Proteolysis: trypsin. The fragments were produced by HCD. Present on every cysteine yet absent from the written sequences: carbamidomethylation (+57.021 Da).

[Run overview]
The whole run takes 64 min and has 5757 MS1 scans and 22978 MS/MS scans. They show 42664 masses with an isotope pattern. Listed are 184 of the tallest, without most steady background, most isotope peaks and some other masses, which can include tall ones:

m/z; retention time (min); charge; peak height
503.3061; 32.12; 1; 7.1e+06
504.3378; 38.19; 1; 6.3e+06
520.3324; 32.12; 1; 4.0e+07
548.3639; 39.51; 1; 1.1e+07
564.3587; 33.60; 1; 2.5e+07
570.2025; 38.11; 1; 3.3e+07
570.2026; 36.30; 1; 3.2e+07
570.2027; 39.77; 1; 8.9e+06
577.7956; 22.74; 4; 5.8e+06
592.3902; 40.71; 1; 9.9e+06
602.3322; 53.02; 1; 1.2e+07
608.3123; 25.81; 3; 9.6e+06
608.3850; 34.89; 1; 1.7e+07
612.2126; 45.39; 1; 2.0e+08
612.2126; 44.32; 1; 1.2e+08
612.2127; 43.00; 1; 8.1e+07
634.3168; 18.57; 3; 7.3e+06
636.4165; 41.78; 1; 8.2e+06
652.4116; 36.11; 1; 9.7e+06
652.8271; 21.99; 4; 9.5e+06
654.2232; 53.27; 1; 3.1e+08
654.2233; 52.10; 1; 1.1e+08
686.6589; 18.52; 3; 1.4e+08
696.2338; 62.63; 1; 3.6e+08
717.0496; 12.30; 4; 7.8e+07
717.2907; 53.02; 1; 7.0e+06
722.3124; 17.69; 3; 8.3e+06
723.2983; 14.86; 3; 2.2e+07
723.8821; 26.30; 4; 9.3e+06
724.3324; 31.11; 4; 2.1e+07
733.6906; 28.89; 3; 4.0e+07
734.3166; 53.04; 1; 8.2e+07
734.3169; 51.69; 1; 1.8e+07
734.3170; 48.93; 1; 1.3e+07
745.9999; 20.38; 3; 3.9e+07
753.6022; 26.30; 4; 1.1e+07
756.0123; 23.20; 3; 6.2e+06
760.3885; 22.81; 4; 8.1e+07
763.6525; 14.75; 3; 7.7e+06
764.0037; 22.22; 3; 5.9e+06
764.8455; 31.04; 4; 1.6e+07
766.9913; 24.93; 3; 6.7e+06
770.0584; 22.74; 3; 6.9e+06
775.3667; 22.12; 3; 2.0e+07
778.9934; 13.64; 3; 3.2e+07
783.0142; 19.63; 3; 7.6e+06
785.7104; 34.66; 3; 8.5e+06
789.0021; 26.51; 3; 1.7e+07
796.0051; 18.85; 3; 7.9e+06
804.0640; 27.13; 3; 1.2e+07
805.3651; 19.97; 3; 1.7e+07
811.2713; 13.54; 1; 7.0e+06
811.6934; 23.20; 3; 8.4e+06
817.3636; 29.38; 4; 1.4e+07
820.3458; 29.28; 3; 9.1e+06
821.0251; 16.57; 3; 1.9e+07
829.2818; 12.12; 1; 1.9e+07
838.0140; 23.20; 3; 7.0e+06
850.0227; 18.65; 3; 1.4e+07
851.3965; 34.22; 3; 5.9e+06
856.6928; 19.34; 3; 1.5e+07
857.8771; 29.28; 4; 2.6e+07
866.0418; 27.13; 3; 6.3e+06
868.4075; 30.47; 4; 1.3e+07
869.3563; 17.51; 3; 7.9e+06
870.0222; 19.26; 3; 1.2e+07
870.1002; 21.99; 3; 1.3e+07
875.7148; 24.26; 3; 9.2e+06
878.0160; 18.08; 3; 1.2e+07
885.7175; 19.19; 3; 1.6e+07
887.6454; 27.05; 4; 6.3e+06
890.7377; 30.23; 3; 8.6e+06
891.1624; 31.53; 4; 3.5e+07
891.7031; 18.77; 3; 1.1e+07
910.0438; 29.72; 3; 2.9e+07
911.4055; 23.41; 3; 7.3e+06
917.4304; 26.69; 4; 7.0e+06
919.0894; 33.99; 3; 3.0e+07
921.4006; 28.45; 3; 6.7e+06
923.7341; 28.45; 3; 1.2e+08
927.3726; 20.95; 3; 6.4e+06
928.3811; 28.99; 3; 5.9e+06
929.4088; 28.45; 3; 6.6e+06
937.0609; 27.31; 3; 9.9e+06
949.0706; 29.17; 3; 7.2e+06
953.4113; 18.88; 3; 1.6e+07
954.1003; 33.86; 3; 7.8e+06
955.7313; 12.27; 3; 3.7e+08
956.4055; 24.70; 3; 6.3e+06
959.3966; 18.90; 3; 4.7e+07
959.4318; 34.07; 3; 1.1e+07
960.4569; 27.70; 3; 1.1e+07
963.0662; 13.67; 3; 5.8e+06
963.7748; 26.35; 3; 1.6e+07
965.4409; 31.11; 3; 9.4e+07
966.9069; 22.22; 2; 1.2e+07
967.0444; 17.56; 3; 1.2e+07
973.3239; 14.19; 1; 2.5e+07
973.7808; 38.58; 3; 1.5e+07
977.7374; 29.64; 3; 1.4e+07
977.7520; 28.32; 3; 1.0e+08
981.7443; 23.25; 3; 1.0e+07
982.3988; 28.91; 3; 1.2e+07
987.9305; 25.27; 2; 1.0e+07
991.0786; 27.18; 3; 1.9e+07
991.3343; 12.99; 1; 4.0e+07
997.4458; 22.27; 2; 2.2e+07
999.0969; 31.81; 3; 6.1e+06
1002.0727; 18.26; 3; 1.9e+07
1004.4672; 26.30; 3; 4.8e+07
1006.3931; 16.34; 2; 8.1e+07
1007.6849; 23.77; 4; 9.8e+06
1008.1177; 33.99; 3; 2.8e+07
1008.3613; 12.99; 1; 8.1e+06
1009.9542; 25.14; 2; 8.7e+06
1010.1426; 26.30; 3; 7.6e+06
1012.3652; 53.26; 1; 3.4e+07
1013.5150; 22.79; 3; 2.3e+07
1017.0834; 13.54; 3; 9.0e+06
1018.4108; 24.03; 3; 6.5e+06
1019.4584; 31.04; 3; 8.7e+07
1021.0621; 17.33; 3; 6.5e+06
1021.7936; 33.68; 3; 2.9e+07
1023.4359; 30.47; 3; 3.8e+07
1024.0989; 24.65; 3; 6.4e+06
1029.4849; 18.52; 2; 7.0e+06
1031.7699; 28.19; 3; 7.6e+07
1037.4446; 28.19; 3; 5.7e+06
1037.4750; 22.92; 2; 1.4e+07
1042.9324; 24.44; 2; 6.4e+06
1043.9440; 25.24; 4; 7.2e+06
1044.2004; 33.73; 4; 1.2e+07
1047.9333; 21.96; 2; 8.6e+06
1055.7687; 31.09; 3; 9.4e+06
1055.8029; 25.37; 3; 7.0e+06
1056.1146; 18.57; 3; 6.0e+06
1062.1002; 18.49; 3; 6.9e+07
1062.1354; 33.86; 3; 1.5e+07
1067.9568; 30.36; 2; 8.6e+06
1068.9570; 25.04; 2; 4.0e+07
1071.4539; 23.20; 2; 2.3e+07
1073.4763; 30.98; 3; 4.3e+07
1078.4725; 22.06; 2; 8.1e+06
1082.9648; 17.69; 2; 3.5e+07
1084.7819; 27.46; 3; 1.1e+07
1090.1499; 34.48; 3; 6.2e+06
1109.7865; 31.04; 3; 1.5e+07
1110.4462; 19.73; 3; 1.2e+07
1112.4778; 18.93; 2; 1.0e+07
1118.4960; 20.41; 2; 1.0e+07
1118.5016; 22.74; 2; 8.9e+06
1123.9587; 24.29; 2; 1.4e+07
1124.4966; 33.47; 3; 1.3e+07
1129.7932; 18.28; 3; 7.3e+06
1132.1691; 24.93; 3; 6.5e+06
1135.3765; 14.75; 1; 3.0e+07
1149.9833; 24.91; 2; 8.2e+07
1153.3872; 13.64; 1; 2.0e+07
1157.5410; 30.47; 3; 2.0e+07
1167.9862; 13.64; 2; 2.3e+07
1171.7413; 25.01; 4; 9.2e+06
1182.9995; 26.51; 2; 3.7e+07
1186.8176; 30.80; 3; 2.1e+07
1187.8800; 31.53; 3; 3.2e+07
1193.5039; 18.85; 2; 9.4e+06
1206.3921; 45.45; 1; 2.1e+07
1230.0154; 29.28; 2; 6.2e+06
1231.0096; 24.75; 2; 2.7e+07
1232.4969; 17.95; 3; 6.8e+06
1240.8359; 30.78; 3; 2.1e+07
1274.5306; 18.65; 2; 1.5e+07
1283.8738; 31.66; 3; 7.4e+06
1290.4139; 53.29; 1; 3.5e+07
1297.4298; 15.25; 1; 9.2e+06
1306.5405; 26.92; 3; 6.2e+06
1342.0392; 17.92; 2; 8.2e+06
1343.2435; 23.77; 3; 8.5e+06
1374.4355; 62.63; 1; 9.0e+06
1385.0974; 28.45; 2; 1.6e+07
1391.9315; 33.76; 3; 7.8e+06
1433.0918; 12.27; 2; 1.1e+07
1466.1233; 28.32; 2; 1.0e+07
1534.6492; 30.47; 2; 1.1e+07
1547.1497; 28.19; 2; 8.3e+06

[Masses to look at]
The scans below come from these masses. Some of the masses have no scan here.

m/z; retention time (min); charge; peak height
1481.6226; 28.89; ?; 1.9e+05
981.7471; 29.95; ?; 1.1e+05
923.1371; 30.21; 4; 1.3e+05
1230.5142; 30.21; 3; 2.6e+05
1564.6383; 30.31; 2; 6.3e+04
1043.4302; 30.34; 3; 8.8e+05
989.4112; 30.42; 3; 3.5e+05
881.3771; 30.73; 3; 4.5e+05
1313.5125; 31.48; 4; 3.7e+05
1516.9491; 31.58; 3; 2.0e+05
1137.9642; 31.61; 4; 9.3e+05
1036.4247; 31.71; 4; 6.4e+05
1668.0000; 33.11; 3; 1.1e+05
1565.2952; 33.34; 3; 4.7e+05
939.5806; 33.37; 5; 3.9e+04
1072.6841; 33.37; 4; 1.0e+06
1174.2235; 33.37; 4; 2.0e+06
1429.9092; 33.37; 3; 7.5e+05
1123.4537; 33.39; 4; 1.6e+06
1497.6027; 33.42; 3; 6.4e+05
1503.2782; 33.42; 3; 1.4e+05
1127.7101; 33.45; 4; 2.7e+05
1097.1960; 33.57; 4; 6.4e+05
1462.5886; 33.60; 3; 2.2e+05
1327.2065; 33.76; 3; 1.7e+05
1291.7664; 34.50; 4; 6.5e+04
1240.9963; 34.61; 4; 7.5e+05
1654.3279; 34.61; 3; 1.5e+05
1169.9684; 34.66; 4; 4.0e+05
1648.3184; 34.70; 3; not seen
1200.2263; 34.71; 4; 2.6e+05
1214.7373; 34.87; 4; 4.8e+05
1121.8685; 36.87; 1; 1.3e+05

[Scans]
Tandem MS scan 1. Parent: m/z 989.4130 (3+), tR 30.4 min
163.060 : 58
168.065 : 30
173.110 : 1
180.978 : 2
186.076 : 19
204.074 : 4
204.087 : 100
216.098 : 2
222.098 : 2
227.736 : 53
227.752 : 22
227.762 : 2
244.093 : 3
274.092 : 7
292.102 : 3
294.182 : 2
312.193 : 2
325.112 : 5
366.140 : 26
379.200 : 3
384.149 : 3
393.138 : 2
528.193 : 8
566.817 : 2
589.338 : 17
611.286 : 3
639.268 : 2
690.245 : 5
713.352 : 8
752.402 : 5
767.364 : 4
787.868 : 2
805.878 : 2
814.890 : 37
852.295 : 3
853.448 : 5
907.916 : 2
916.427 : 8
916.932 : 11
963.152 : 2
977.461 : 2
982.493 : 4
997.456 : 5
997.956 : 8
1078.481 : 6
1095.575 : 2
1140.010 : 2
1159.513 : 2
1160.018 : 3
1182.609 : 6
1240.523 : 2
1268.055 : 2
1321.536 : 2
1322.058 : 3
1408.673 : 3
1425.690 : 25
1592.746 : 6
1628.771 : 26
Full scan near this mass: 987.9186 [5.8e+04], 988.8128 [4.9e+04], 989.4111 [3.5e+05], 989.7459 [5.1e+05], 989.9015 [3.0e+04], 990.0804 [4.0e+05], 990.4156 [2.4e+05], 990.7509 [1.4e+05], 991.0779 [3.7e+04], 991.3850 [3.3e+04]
Annotated peaks: [(168.065, "HexNAc-2H2O oxonium"), (186.076, "HexNAc-H2O oxonium"), (204.087, "HexNAc oxonium"), (216.098, "a2"), (244.093, "b2"), (294.182, "int. PLT-H2O"), (312.193, "int. PLT"), (366.140, "HexHexNAc oxonium"), (379.200, "y3"), (528.193, "Hex2HexNAc oxonium"), (589.338, "y5"), (611.286, "Y2^3"), (713.352, "Y0^2"), (752.402, "y6"), (814.890, "Y1^2"), (853.448, "y7"), (916.427, "Y2^2"), (916.932, "Y2^2 M+1"), (982.493, "y8"), (997.456, "Y3^2"), (997.956, "Y3^2 M+1"), (1078.481, "Y4^2"), (1095.575, "y9"), (1159.513, "Y5^2"), (1160.018, "Y5^2 M+1"), (1182.609, "y10"), (1425.690, "Y0"), (1628.771, "Y1")]
Candidate peptides:
* NESLETYPLTMK carrying about 1541 Da of N-glycan of unsettled composition - 0.90

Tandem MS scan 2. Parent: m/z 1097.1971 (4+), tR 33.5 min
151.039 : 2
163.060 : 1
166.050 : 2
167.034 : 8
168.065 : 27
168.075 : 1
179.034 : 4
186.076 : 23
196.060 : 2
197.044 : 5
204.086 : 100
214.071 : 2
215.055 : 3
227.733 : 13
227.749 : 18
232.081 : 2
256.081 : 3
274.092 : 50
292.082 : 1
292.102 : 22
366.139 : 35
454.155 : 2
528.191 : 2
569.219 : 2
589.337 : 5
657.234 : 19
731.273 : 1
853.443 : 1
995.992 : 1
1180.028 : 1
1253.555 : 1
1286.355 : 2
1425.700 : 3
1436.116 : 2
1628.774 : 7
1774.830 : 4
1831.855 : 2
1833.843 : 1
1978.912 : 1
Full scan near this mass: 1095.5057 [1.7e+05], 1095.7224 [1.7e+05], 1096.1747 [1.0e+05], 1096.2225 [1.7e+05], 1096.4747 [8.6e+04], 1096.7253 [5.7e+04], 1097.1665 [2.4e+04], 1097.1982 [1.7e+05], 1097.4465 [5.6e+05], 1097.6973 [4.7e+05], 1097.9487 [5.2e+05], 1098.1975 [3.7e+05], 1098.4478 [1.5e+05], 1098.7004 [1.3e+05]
Annotated peaks: none
Candidate peptides: not identified

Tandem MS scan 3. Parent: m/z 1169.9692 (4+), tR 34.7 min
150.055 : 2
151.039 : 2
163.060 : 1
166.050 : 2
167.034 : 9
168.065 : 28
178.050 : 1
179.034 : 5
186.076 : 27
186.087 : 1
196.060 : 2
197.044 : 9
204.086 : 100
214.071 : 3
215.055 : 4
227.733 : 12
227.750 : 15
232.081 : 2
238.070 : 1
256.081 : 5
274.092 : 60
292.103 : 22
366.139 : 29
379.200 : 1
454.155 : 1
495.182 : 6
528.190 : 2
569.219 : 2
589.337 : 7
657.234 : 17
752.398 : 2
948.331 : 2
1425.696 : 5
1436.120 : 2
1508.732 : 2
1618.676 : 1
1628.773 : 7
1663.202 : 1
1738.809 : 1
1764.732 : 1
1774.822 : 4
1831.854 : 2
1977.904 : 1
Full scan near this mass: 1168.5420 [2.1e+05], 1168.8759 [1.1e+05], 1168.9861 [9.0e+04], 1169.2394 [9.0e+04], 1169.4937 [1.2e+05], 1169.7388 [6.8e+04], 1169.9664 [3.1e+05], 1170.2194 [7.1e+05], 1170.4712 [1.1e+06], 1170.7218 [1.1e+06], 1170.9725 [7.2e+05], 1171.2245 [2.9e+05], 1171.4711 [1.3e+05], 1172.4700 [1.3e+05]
Annotated peaks: [(168.065, "HexNAc-2H2O oxonium"), (186.076, "HexNAc-H2O oxonium"), (204.086, "HexNAc oxonium"), (274.092, "NeuAc-H2O oxonium"), (292.103, "NeuAc oxonium"), (366.139, "HexHexNAc oxonium"), (379.200, "y3"), (528.190, "Hex2HexNAc oxonium"), (589.337, "y5"), (657.234, "HexHexNAcNeuAc oxonium"), (752.398, "y6"), (1425.696, "Y0"), (1628.773, "Y1"), (1774.822, "Y1+Fuc"), (1831.854, "Y2"), (1977.904, "Y2+Fuc")]
Candidate peptides:
* N[Glycan:HexNAc7Hex5Fuc1NeuAc3]ESLETYPLTMK - 0.90

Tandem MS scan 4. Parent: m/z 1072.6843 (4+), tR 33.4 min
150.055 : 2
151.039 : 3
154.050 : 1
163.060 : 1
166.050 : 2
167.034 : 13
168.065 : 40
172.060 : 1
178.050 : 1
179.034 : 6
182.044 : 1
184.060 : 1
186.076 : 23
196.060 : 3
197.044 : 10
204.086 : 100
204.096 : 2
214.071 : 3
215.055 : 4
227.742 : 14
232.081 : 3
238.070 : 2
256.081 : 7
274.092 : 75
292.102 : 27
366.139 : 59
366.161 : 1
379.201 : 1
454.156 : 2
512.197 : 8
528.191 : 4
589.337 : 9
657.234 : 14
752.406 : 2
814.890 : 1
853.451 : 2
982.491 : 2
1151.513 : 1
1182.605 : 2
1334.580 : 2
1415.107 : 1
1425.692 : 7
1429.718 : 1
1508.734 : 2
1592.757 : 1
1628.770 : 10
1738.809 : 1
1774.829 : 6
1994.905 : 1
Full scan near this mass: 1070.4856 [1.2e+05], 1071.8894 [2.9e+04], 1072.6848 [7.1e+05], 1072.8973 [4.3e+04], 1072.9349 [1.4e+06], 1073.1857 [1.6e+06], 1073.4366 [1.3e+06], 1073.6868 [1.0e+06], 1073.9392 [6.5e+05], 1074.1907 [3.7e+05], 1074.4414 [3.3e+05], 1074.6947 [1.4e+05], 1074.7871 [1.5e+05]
Annotated peaks: [(168.065, "HexNAc-2H2O oxonium"), (186.076, "HexNAc-H2O oxonium"), (204.086, "HexNAc oxonium"), (274.092, "NeuAc-H2O oxonium"), (292.102, "NeuAc oxonium"), (366.139, "HexHexNAc oxonium"), (379.201, "y3"), (512.197, "HexHexNAcFuc oxonium"), (528.191, "Hex2HexNAc oxonium"), (589.337, "y5"), (657.234, "HexHexNAcNeuAc oxonium"), (752.406, "y6"), (814.890, "Y1^2"), (853.451, "y7"), (982.491, "y8"), (1182.605, "y10"), (1425.692, "Y0"), (1628.770, "Y1"), (1774.829, "Y1+Fuc")]
Candidate peptides:
* NESLETYPLTMK plus an N-glycan near 2862 Da; its composition is open - 0.90

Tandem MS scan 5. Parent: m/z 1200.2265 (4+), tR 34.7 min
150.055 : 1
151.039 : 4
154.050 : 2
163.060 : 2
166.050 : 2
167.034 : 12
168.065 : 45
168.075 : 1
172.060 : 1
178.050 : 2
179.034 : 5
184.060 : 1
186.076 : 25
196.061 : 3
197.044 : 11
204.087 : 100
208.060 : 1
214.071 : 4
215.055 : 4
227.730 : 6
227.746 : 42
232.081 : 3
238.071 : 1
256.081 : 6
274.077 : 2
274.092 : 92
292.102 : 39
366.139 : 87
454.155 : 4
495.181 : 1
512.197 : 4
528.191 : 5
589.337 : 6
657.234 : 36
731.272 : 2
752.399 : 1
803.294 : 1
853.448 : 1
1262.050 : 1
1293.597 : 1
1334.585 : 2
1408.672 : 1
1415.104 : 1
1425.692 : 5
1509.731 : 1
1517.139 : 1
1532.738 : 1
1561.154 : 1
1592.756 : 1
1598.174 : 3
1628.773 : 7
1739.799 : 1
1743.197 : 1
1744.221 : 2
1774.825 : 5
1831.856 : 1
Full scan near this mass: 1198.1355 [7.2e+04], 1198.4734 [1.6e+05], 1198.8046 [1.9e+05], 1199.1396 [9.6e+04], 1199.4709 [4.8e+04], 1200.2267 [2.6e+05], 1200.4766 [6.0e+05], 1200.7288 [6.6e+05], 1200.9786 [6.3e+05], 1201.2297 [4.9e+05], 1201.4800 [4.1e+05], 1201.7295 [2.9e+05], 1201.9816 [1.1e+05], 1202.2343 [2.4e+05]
Annotated peaks: [(168.065, "HexNAc-2H2O oxonium"), (186.076, "HexNAc-H2O oxonium"), (204.087, "HexNAc oxonium"), (274.092, "NeuAc-H2O oxonium"), (292.102, "NeuAc oxonium"), (366.139, "HexHexNAc oxonium"), (512.197, "HexHexNAcFuc oxonium"), (528.191, "Hex2HexNAc oxonium"), (589.337, "y5"), (657.234, "HexHexNAcNeuAc oxonium"), (752.399, "y6"), (853.448, "y7"), (1425.692, "Y0"), (1628.773, "Y1"), (1774.825, "Y1+Fuc"), (1831.856, "Y2")]
Candidate peptides:
* N[Glycan:HexNAc6Hex7Fuc1NeuAc3]ESLETYPLTMK - 0.90

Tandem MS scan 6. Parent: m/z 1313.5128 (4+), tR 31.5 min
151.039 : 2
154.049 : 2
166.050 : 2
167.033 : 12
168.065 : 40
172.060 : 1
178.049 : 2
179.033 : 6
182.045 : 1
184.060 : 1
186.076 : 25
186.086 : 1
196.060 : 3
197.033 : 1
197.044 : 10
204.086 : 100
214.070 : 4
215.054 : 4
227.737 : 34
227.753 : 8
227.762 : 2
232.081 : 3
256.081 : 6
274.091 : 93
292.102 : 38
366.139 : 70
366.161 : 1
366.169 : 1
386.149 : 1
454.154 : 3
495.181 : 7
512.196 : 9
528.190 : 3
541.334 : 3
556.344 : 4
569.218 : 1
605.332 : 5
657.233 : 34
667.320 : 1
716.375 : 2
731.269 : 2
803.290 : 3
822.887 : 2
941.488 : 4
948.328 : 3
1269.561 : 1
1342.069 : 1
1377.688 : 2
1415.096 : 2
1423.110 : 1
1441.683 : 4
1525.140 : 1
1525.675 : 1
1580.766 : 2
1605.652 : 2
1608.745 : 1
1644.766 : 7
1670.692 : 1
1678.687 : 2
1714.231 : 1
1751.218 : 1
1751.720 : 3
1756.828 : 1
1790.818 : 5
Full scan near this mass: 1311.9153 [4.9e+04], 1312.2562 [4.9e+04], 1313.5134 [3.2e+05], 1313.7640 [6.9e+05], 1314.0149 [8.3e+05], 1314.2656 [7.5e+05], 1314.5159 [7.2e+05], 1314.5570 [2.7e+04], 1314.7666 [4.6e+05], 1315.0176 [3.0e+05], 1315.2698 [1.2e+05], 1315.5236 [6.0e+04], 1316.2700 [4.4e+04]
Annotated peaks: none
Candidate peptides: unknown

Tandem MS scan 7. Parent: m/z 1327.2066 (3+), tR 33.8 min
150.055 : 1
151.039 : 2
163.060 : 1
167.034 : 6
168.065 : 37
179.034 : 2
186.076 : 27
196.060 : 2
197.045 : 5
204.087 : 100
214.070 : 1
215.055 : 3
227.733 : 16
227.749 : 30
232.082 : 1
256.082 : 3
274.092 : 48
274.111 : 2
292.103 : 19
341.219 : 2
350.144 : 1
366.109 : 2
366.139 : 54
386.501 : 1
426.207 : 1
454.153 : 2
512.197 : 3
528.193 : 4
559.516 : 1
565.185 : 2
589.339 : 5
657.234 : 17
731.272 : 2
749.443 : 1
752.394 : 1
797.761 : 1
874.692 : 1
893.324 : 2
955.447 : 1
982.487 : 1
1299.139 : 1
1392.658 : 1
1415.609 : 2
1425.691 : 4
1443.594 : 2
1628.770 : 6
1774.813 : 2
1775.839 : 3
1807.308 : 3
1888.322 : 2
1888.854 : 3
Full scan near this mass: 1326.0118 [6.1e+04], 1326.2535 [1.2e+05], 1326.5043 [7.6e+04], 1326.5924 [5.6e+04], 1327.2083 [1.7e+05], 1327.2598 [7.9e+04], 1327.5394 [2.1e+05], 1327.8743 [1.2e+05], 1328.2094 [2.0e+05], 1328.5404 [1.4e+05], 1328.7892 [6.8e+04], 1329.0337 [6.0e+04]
Annotated peaks: [(168.065, "HexNAc-2H2O oxonium"), (186.076, "HexNAc-H2O oxonium"), (204.087, "HexNAc oxonium"), (274.092, "NeuAc-H2O oxonium"), (292.103, "NeuAc oxonium"), (366.139, "HexHexNAc oxonium"), (512.197, "HexHexNAcFuc oxonium"), (528.193, "Hex2HexNAc oxonium"), (589.339, "y5"), (657.234, "HexHexNAcNeuAc oxonium"), (752.394, "y6"), (982.487, "y8"), (1425.691, "Y0"), (1628.770, "Y1"), (1774.813, "Y1+Fuc")]
Candidate peptides:
* N[Glycan:HexNAc5Hex5Fuc1NeuAc2]ESLETYPLTMK - 0.90

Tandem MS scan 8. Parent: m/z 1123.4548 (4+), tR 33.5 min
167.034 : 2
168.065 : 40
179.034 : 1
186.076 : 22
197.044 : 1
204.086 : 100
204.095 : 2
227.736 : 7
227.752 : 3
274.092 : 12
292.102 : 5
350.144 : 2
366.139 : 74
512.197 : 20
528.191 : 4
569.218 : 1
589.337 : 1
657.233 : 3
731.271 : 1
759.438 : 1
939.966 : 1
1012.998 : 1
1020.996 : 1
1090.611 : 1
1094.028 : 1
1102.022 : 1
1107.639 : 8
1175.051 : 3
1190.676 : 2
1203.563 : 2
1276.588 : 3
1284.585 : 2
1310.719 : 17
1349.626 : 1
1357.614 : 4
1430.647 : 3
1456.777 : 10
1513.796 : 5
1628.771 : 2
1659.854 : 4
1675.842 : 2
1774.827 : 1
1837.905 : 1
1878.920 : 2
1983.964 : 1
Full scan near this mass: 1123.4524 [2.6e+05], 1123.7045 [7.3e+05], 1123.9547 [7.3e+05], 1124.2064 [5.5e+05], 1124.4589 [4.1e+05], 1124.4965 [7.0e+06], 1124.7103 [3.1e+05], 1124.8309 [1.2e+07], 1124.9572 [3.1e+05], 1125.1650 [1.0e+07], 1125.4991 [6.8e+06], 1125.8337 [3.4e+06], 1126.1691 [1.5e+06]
Annotated peaks: none
Candidate peptides: unidentified

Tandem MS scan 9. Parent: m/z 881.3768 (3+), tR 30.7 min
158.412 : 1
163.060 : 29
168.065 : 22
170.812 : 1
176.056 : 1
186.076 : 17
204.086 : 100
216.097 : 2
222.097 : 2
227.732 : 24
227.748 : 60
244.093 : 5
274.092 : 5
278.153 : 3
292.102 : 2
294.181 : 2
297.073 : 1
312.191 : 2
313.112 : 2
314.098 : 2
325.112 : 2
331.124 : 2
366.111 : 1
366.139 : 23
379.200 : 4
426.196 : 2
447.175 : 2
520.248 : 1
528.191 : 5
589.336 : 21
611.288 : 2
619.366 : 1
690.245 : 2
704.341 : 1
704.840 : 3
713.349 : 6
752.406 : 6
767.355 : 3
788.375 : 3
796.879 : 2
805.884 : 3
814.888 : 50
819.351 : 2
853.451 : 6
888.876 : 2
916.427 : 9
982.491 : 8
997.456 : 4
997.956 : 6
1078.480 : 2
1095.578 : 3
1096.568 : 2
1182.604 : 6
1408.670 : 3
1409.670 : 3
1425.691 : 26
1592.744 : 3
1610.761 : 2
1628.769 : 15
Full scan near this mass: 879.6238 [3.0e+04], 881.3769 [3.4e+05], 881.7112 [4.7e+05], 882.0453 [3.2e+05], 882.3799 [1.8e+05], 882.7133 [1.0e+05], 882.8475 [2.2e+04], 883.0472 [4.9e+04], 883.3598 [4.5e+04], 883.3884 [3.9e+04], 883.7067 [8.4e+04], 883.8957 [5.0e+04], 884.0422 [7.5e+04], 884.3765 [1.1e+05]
Annotated peaks: [(168.065, "HexNAc-2H2O oxonium"), (186.076, "HexNAc-H2O oxonium"), (204.086, "HexNAc oxonium"), (216.097, "a2"), (244.093, "b2"), (278.153, "y2"), (294.181, "int. PLT-H2O"), (312.191, "int. PLT"), (313.112, "b3-H2O"), (314.098, "b3-NH3"), (331.124, "b3"), (366.139, "HexHexNAc oxonium"), (379.200, "y3"), (426.196, "b4-H2O"), (528.191, "Hex2HexNAc oxonium"), (589.336, "y5"), (611.288, "Y2^3"), (713.349, "Y0^2"), (752.406, "y6"), (814.888, "Y1^2"), (819.351, "b7-H2O"), (853.451, "y7"), (916.427, "Y2^2"), (982.491, "y8"), (997.456, "Y3^2"), (997.956, "Y3^2 M+1"), (1078.480, "Y4^2"), (1095.578, "y9"), (1182.604, "y10"), (1425.691, "Y0"), (1628.769, "Y1")]
Candidate peptides:
* NESLETYPLTMK carrying about 1216 Da of N-glycan of unsettled composition - 0.90

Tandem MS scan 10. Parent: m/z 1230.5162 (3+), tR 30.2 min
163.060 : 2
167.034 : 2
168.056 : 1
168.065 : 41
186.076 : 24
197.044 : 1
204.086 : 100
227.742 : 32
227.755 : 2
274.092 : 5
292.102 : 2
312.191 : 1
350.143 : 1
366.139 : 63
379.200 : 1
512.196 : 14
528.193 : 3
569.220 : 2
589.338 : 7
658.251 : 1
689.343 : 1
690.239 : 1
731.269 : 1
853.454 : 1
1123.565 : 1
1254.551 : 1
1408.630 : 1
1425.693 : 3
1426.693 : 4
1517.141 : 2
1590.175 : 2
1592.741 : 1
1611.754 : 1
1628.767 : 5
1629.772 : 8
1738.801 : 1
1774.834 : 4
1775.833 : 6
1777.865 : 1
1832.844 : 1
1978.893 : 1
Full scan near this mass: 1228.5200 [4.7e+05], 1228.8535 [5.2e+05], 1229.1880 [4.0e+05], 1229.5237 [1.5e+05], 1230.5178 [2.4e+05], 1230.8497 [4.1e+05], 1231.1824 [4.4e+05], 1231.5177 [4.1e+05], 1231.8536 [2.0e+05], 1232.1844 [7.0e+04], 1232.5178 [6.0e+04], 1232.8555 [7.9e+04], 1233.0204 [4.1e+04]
Annotated peaks: [(168.065, "HexNAc-2H2O oxonium"), (186.076, "HexNAc-H2O oxonium"), (204.086, "HexNAc oxonium"), (274.092, "NeuAc-H2O oxonium"), (292.102, "NeuAc oxonium"), (312.191, "int. PLT"), (366.139, "HexHexNAc oxonium"), (379.200, "y3"), (512.196, "HexHexNAcFuc oxonium"), (528.193, "Hex2HexNAc oxonium"), (589.338, "y5"), (853.454, "y7"), (1425.693, "Y0"), (1426.693, "Y0 M+1"), (1628.767, "Y1"), (1629.772, "Y1 M+1"), (1774.834, "Y1+Fuc"), (1775.833, "Y1+Fuc M+1")]
Candidate peptides:
* N[Glycan:HexNAc5Hex5Fuc1NeuAc1]ESLETYPLTMK via the M+1 peak - 0.90

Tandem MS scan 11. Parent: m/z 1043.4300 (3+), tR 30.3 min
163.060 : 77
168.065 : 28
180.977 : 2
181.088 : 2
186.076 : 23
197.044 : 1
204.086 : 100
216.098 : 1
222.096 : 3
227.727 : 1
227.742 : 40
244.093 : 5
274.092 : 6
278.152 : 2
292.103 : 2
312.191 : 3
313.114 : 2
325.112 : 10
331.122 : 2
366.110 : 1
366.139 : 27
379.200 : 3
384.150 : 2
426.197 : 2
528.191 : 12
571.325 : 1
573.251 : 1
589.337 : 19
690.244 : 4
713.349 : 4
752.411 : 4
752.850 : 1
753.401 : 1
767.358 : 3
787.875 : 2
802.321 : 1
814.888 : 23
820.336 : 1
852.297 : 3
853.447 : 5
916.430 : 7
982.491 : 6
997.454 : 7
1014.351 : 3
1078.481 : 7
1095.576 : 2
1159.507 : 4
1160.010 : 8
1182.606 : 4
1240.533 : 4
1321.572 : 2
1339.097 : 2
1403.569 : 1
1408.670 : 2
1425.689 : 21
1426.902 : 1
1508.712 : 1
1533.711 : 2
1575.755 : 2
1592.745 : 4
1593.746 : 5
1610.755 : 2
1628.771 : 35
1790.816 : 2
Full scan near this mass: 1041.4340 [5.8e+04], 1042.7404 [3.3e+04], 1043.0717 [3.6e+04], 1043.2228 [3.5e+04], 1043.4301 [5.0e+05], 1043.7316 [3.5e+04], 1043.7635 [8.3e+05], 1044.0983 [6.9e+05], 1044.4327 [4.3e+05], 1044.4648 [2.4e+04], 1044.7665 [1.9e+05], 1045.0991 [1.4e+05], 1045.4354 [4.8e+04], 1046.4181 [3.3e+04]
Annotated peaks: [(168.065, "HexNAc-2H2O oxonium"), (186.076, "HexNAc-H2O oxonium"), (204.086, "HexNAc oxonium"), (216.098, "a2"), (244.093, "b2"), (278.152, "y2"), (312.191, "int. PLT"), (313.114, "b3-H2O"), (331.122, "b3"), (366.139, "HexHexNAc oxonium"), (379.200, "y3"), (426.197, "b4-H2O"), (528.191, "Hex2HexNAc oxonium"), (571.325, "y5-H2O"), (573.251, "b5"), (589.337, "y5"), (713.349, "Y0^2"), (814.888, "Y1^2"), (820.336, "b7-NH3"), (853.447, "y7"), (916.430, "Y2^2"), (982.491, "y8"), (997.454, "Y3^2"), (1078.481, "Y4^2"), (1095.576, "y9"), (1159.507, "Y5^2"), (1160.010, "Y5^2 M+1"), (1182.606, "y10"), (1425.689, "Y0"), (1628.771, "Y1")]
Candidate peptides:
* NESLETYPLTMK with an N-glycan of about 1703 Da, composition not settled - 0.90

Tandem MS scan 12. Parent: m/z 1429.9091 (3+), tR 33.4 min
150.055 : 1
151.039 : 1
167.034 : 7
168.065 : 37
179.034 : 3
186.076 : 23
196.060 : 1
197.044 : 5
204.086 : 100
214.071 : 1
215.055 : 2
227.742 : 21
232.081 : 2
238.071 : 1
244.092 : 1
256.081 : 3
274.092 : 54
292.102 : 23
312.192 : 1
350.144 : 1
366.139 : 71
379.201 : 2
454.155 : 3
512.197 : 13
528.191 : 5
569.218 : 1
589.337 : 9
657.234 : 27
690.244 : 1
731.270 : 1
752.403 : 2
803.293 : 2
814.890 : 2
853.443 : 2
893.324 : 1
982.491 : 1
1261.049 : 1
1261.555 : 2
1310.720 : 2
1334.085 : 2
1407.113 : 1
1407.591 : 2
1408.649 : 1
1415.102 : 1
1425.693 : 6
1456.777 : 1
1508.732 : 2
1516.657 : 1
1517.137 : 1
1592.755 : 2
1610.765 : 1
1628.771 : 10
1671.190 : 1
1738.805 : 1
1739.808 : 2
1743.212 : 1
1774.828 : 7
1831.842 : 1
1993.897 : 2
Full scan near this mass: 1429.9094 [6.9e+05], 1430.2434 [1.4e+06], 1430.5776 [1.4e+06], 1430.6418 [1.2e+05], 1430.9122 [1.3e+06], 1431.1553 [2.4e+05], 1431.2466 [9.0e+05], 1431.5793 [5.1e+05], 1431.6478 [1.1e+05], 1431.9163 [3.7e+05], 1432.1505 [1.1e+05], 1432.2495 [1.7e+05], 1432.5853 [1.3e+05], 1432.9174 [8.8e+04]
Annotated peaks: [(168.065, "HexNAc-2H2O oxonium"), (186.076, "HexNAc-H2O oxonium"), (204.086, "HexNAc oxonium"), (244.092, "b2"), (274.092, "NeuAc-H2O oxonium"), (292.102, "NeuAc oxonium"), (312.192, "int. PLT"), (366.139, "HexHexNAc oxonium"), (379.201, "y3"), (512.197, "HexHexNAcFuc oxonium"), (528.191, "Hex2HexNAc oxonium"), (589.337, "y5"), (657.234, "HexHexNAcNeuAc oxonium"), (752.403, "y6"), (814.890, "Y1^2"), (853.443, "y7"), (982.491, "y8"), (1425.693, "Y0"), (1628.771, "Y1"), (1774.828, "Y1+Fuc"), (1831.842, "Y2"), (1993.897, "Y3")]
Candidate peptides:
* NESLETYPLTMK, glycosylated (about 2862 Da of glycan, composition uncertain) - 0.90

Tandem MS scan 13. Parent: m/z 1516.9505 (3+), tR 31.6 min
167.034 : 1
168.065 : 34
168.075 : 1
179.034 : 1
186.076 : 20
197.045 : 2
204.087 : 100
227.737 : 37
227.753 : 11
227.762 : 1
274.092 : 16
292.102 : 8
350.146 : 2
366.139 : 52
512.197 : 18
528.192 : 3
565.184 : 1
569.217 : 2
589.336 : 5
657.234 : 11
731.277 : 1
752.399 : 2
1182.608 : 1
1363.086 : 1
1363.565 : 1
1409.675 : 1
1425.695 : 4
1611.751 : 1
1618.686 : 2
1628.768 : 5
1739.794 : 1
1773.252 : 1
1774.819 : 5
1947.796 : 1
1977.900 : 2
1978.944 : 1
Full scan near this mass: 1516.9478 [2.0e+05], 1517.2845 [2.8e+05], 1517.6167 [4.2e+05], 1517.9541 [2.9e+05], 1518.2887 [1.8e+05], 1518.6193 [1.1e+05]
Annotated peaks: [(168.065, "HexNAc-2H2O oxonium"), (186.076, "HexNAc-H2O oxonium"), (204.087, "HexNAc oxonium"), (274.092, "NeuAc-H2O oxonium"), (292.102, "NeuAc oxonium"), (366.139, "HexHexNAc oxonium"), (512.197, "HexHexNAcFuc oxonium"), (528.192, "Hex2HexNAc oxonium"), (589.336, "y5"), (657.234, "HexHexNAcNeuAc oxonium"), (752.399, "y6"), (1182.608, "y10"), (1425.695, "Y0"), (1628.768, "Y1"), (1774.819, "Y1+Fuc"), (1977.900, "Y2+Fuc")]
Candidate peptides:
* N[Glycan:HexNAc7Hex6Fuc1NeuAc2]ESLETYPLTMK via the M+1 peak - 0.90

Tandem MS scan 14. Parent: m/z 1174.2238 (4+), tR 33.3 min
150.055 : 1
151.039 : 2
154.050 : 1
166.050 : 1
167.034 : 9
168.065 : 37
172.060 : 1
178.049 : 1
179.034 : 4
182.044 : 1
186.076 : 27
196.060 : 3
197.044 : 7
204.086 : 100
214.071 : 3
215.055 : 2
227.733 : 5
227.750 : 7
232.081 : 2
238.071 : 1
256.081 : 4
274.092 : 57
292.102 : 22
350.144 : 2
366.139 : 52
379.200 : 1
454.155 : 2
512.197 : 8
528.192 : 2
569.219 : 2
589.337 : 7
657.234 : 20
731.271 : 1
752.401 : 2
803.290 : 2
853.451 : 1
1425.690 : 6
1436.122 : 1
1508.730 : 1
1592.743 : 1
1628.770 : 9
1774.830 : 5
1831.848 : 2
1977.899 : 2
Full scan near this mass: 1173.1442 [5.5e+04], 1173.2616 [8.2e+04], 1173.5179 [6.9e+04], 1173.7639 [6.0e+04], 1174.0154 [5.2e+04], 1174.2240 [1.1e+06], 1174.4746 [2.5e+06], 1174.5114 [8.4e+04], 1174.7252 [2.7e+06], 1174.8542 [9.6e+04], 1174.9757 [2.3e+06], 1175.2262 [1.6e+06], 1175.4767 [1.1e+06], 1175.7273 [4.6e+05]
Annotated peaks: [(168.065, "HexNAc-2H2O oxonium"), (186.076, "HexNAc-H2O oxonium"), (204.086, "HexNAc oxonium"), (274.092, "NeuAc-H2O oxonium"), (292.102, "NeuAc oxonium"), (366.139, "HexHexNAc oxonium"), (379.200, "y3"), (512.197, "HexHexNAcFuc oxonium"), (528.192, "Hex2HexNAc oxonium"), (589.337, "y5"), (657.234, "HexHexNAcNeuAc oxonium"), (752.401, "y6"), (853.451, "y7"), (1425.690, "Y0"), (1628.770, "Y1"), (1774.830, "Y1+Fuc"), (1831.848, "Y2"), (1977.899, "Y2+Fuc")]
Candidate peptides:
* NESLETYPLTMK, glycosylated (about 3268 Da of glycan, composition uncertain) - 0.90

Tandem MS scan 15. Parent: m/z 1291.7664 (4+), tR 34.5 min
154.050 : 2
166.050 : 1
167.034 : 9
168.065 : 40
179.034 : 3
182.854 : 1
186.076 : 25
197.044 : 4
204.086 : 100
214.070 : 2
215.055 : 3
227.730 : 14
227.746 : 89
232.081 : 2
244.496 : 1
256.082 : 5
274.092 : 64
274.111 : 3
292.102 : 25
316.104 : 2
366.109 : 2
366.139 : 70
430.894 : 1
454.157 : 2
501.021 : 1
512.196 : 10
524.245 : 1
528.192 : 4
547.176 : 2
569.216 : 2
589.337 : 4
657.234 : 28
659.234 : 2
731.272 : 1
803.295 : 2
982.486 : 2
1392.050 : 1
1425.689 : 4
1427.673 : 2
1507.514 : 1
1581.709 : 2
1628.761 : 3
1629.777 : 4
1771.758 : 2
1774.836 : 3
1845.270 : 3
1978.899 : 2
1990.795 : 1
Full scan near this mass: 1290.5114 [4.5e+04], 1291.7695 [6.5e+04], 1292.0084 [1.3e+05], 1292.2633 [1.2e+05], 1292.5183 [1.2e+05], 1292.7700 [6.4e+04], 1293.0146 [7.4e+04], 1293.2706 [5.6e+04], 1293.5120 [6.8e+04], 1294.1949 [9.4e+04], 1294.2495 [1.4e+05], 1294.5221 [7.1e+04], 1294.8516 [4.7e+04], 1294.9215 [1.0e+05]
Annotated peaks: none
Candidate peptides: no peptide assigned

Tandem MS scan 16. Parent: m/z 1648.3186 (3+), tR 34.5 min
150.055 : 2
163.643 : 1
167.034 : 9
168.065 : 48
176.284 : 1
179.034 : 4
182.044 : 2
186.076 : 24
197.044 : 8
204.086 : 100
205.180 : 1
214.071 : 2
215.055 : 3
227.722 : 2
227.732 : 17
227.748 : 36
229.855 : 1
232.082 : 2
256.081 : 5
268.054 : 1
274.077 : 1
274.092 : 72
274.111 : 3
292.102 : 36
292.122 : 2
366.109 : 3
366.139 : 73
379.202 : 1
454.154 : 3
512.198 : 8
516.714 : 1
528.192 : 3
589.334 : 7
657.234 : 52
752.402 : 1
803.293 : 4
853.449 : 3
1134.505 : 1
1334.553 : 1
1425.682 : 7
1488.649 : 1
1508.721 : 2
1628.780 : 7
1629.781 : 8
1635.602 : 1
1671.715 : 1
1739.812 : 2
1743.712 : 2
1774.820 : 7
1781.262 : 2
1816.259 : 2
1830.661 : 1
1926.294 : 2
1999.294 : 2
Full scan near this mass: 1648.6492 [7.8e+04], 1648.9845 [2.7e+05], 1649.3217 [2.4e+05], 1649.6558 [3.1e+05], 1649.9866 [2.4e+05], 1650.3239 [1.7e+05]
Annotated peaks: [(168.065, "HexNAc-2H2O oxonium"), (186.076, "HexNAc-H2O oxonium"), (204.086, "HexNAc oxonium"), (274.092, "NeuAc-H2O oxonium"), (292.102, "NeuAc oxonium"), (366.139, "HexHexNAc oxonium"), (379.202, "y3"), (528.192, "Hex2HexNAc oxonium"), (589.334, "y5"), (657.234, "HexHexNAcNeuAc oxonium"), (752.402, "y6"), (853.449, "y7"), (1425.682, "Y0"), (1628.780, "Y1"), (1629.781, "Y1 M+1")]
Candidate peptides:
* NESLETYPLTMK plus an N-glycan near 3517 Da; its composition is open - 0.90

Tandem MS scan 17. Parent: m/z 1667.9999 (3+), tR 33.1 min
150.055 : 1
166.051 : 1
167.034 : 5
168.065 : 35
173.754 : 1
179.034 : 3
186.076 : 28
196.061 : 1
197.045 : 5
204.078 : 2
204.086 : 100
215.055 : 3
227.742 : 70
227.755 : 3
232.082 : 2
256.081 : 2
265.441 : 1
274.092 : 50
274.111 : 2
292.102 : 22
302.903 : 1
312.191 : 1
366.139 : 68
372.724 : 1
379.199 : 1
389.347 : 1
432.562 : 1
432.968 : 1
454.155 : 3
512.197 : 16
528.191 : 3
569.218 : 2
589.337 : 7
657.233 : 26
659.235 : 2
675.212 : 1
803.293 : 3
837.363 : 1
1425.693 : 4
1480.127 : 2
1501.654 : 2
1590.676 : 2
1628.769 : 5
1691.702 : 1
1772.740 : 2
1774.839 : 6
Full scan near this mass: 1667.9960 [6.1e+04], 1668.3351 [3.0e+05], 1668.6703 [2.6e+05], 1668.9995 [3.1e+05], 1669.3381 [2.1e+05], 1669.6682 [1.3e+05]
Annotated peaks: none
Candidate peptides: unknown

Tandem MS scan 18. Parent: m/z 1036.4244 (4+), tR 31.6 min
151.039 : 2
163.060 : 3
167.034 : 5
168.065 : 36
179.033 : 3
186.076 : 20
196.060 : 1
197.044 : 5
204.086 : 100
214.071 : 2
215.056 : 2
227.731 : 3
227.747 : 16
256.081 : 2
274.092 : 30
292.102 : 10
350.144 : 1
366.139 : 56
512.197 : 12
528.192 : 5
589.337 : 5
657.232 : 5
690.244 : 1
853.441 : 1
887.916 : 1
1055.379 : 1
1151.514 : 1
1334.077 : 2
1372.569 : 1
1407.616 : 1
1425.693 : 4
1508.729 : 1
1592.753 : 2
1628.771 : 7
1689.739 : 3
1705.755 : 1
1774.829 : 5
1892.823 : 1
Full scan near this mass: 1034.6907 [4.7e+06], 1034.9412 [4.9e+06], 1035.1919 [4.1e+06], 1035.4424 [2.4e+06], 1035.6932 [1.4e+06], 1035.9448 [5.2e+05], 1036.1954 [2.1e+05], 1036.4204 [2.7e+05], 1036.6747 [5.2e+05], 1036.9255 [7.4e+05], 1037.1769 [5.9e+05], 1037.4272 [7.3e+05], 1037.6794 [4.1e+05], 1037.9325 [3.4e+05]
Annotated peaks: none
Candidate peptides: no peptide assigned

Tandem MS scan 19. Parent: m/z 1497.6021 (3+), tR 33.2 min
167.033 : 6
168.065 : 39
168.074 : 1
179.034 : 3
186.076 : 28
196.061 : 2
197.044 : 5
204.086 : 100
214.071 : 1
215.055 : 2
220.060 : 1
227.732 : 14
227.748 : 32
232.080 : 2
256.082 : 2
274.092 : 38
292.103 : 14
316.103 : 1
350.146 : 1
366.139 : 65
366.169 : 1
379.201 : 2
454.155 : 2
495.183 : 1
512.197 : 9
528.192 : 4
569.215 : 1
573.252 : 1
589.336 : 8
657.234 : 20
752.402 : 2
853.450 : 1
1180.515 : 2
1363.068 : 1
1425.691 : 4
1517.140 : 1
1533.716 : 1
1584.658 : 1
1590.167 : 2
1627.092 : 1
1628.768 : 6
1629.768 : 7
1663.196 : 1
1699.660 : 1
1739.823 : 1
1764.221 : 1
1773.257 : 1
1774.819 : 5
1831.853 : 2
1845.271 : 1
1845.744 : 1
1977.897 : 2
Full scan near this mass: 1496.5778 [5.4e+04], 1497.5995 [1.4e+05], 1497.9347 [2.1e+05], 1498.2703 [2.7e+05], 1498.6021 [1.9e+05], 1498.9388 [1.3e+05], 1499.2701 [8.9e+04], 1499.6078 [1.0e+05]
Annotated peaks: [(168.065, "HexNAc-2H2O oxonium"), (186.076, "HexNAc-H2O oxonium"), (204.086, "HexNAc oxonium"), (274.092, "NeuAc-H2O oxonium"), (292.103, "NeuAc oxonium"), (366.139, "HexHexNAc oxonium"), (379.201, "y3"), (512.197, "HexHexNAcFuc oxonium"), (528.192, "Hex2HexNAc oxonium"), (573.252, "b5"), (589.336, "y5"), (657.234, "HexHexNAcNeuAc oxonium"), (752.402, "y6"), (853.450, "y7"), (1425.691, "Y0"), (1628.768, "Y1"), (1629.768, "Y1 M+1"), (1774.819, "Y1+Fuc"), (1831.853, "Y2"), (1977.897, "Y2+Fuc")]
Candidate peptides:
* NESLETYPLTMK, glycosylated (about 3065 Da of glycan, composition uncertain) - 0.90

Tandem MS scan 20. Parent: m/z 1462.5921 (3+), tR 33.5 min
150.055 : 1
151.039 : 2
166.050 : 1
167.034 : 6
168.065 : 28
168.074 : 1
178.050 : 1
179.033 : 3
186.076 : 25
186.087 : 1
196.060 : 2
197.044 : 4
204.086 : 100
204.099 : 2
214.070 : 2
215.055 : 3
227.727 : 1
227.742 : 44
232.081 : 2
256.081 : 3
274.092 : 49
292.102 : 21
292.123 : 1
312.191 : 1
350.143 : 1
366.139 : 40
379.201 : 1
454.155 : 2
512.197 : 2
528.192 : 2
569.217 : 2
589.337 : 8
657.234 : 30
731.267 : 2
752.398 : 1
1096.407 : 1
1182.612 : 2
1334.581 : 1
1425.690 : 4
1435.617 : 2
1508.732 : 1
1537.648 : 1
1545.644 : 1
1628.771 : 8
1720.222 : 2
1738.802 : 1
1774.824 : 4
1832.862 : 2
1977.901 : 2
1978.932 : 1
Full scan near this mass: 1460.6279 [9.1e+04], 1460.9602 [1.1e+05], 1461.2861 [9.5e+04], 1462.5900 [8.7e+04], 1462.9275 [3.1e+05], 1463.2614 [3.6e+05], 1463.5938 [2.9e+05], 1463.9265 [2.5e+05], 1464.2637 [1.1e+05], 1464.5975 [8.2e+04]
Annotated peaks: [(168.065, "HexNAc-2H2O oxonium"), (186.076, "HexNAc-H2O oxonium"), (204.086, "HexNAc oxonium"), (274.092, "NeuAc-H2O oxonium"), (292.102, "NeuAc oxonium"), (312.191, "int. PLT"), (366.139, "HexHexNAc oxonium"), (379.201, "y3"), (512.197, "HexHexNAcFuc oxonium"), (528.192, "Hex2HexNAc oxonium"), (589.337, "y5"), (657.234, "HexHexNAcNeuAc oxonium"), (752.398, "y6"), (1182.612, "y10"), (1425.690, "Y0"), (1628.771, "Y1"), (1774.824, "Y1+Fuc"), (1977.901, "Y2+Fuc")]
Candidate peptides:
* N[Glycan:HexNAc7Hex5Fuc1NeuAc2]ESLETYPLTMK - 0.90

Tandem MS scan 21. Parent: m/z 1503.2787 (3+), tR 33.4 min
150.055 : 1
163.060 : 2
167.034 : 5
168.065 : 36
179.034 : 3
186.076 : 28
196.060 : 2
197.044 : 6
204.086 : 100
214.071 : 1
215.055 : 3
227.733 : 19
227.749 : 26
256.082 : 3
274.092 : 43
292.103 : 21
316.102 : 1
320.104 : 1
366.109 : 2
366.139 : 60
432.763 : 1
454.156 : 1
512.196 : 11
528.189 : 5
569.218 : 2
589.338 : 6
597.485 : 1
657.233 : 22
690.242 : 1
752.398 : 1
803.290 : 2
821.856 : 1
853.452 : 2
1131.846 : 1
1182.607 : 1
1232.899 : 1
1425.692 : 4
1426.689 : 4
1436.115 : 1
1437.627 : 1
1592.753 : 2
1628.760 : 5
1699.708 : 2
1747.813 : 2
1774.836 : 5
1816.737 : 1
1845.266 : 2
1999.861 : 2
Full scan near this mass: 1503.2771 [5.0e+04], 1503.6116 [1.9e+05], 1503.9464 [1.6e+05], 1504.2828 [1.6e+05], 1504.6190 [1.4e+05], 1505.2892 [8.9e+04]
Annotated peaks: [(168.065, "HexNAc-2H2O oxonium"), (186.076, "HexNAc-H2O oxonium"), (204.086, "HexNAc oxonium"), (274.092, "NeuAc-H2O oxonium"), (292.103, "NeuAc oxonium"), (366.139, "HexHexNAc oxonium"), (512.196, "HexHexNAcFuc oxonium"), (528.189, "Hex2HexNAc oxonium"), (589.338, "y5"), (657.233, "HexHexNAcNeuAc oxonium"), (752.398, "y6"), (853.452, "y7"), (1182.607, "y10"), (1425.692, "Y0"), (1426.689, "Y0 M+1"), (1628.760, "Y1"), (1774.836, "Y1+Fuc")]
Candidate peptides:
* N[Glycan:HexNAc6Hex7Fuc1NeuAc2]ESLETYPLTMK via the M+1 peak - 0.90

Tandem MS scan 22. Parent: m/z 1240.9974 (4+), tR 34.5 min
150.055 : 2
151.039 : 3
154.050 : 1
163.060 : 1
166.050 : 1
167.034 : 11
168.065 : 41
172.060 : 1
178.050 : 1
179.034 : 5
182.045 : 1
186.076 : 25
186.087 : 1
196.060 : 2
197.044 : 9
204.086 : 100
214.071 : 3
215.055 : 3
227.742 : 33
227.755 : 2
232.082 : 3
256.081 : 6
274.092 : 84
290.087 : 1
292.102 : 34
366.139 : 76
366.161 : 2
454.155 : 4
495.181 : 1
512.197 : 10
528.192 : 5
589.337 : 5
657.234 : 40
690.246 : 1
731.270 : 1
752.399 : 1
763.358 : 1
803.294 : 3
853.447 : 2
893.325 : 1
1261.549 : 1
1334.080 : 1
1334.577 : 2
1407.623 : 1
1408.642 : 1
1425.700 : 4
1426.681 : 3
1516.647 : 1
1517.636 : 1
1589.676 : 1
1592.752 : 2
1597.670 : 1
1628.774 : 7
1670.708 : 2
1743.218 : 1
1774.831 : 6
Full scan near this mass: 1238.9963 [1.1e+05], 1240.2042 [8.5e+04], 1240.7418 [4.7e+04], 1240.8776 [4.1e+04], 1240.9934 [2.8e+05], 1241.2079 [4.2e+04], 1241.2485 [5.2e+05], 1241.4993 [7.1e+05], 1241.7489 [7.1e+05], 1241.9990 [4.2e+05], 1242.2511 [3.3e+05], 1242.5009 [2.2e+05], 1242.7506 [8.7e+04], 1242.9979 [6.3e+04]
Annotated peaks: [(168.065, "HexNAc-2H2O oxonium"), (186.076, "HexNAc-H2O oxonium"), (204.086, "HexNAc oxonium"), (274.092, "NeuAc-H2O oxonium"), (292.102, "NeuAc oxonium"), (366.139, "HexHexNAc oxonium"), (512.197, "HexHexNAcFuc oxonium"), (528.192, "Hex2HexNAc oxonium"), (589.337, "y5"), (657.234, "HexHexNAcNeuAc oxonium"), (752.399, "y6"), (853.447, "y7"), (1425.700, "Y0"), (1628.774, "Y1"), (1774.831, "Y1+Fuc")]
Candidate peptides:
* N[Glycan:HexNAc6Hex8Fuc1NeuAc3]ESLETYPLTMK via the M+1 peak - 0.90

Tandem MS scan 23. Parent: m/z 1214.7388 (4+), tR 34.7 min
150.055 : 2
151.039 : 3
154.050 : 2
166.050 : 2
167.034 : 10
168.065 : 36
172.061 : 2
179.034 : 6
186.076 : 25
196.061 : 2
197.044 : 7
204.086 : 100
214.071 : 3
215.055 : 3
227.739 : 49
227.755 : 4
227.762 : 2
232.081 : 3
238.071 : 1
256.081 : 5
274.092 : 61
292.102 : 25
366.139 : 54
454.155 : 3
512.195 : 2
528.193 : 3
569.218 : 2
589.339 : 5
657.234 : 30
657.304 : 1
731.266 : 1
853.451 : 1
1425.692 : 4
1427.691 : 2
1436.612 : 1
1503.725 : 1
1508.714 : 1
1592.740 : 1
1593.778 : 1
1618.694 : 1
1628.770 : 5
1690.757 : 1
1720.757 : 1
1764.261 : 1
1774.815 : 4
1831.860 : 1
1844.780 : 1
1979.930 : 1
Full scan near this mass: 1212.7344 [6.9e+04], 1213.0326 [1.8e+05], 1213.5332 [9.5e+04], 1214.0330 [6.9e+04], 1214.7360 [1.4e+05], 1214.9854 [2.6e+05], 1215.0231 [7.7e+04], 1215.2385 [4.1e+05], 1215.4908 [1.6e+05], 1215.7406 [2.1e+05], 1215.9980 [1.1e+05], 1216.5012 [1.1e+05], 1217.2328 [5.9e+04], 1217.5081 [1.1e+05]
Annotated peaks: none
Candidate peptides: unknown

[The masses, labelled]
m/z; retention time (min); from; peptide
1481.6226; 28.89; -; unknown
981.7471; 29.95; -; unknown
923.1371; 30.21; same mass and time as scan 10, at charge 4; N[Glycan:HexNAc5Hex5Fuc1NeuAc1]ESLETYPLTMK via the M+1 peak
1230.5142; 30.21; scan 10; N[Glycan:HexNAc5Hex5Fuc1NeuAc1]ESLETYPLTMK via the M+1 peak
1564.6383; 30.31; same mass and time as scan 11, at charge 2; NESLETYPLTMK with an N-glycan of about 1703 Da, composition not settled
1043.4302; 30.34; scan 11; NESLETYPLTMK with an N-glycan of about 1703 Da, composition not settled
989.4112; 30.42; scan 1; NESLETYPLTMK with an N-glycan of about 1541 Da, composition not settled
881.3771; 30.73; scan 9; NESLETYPLTMK plus an N-glycan near 1216 Da; its composition is open
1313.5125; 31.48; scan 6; unknown
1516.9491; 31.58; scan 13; N[Glycan:HexNAc7Hex6Fuc1NeuAc2]ESLETYPLTMK via the M+1 peak
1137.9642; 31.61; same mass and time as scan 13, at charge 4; N[Glycan:HexNAc7Hex6Fuc1NeuAc2]ESLETYPLTMK via the M+1 peak
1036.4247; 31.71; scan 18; unknown
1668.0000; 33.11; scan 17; unknown
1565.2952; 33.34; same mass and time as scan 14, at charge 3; NESLETYPLTMK, glycosylated (about 3268 Da of glycan, composition uncertain)
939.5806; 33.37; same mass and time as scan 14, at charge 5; NESLETYPLTMK plus an N-glycan near 3268 Da; its composition is open
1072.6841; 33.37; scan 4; NESLETYPLTMK carrying about 2862 Da of N-glycan of unsettled composition
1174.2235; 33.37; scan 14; NESLETYPLTMK carrying about 3268 Da of N-glycan of unsettled composition
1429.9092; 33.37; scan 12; NESLETYPLTMK plus an N-glycan near 2862 Da; its composition is open
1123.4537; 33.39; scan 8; unknown
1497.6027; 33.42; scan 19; NESLETYPLTMK plus an N-glycan near 3065 Da; its composition is open
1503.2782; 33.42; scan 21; N[Glycan:HexNAc6Hex7Fuc1NeuAc2]ESLETYPLTMK via the M+1 peak
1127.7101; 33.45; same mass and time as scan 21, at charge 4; N[Glycan:HexNAc6Hex7Fuc1NeuAc2]ESLETYPLTMK via the M+1 peak
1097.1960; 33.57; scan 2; unknown
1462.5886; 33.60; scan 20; N[Glycan:HexNAc7Hex5Fuc1NeuAc2]ESLETYPLTMK
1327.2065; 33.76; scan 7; N[Glycan:HexNAc5Hex5Fuc1NeuAc2]ESLETYPLTMK
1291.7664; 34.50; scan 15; unknown
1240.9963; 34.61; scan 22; N[Glycan:HexNAc6Hex8Fuc1NeuAc3]ESLETYPLTMK via the M+1 peak
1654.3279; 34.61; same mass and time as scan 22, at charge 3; N[Glycan:HexNAc6Hex8Fuc1NeuAc3]ESLETYPLTMK via the M+1 peak
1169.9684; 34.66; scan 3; N[Glycan:HexNAc7Hex5Fuc1NeuAc3]ESLETYPLTMK
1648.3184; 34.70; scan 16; NESLETYPLTMK with an N-glycan of about 3517 Da, composition not settled
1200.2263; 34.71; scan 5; N[Glycan:HexNAc6Hex7Fuc1NeuAc3]ESLETYPLTMK
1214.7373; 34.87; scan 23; unknown
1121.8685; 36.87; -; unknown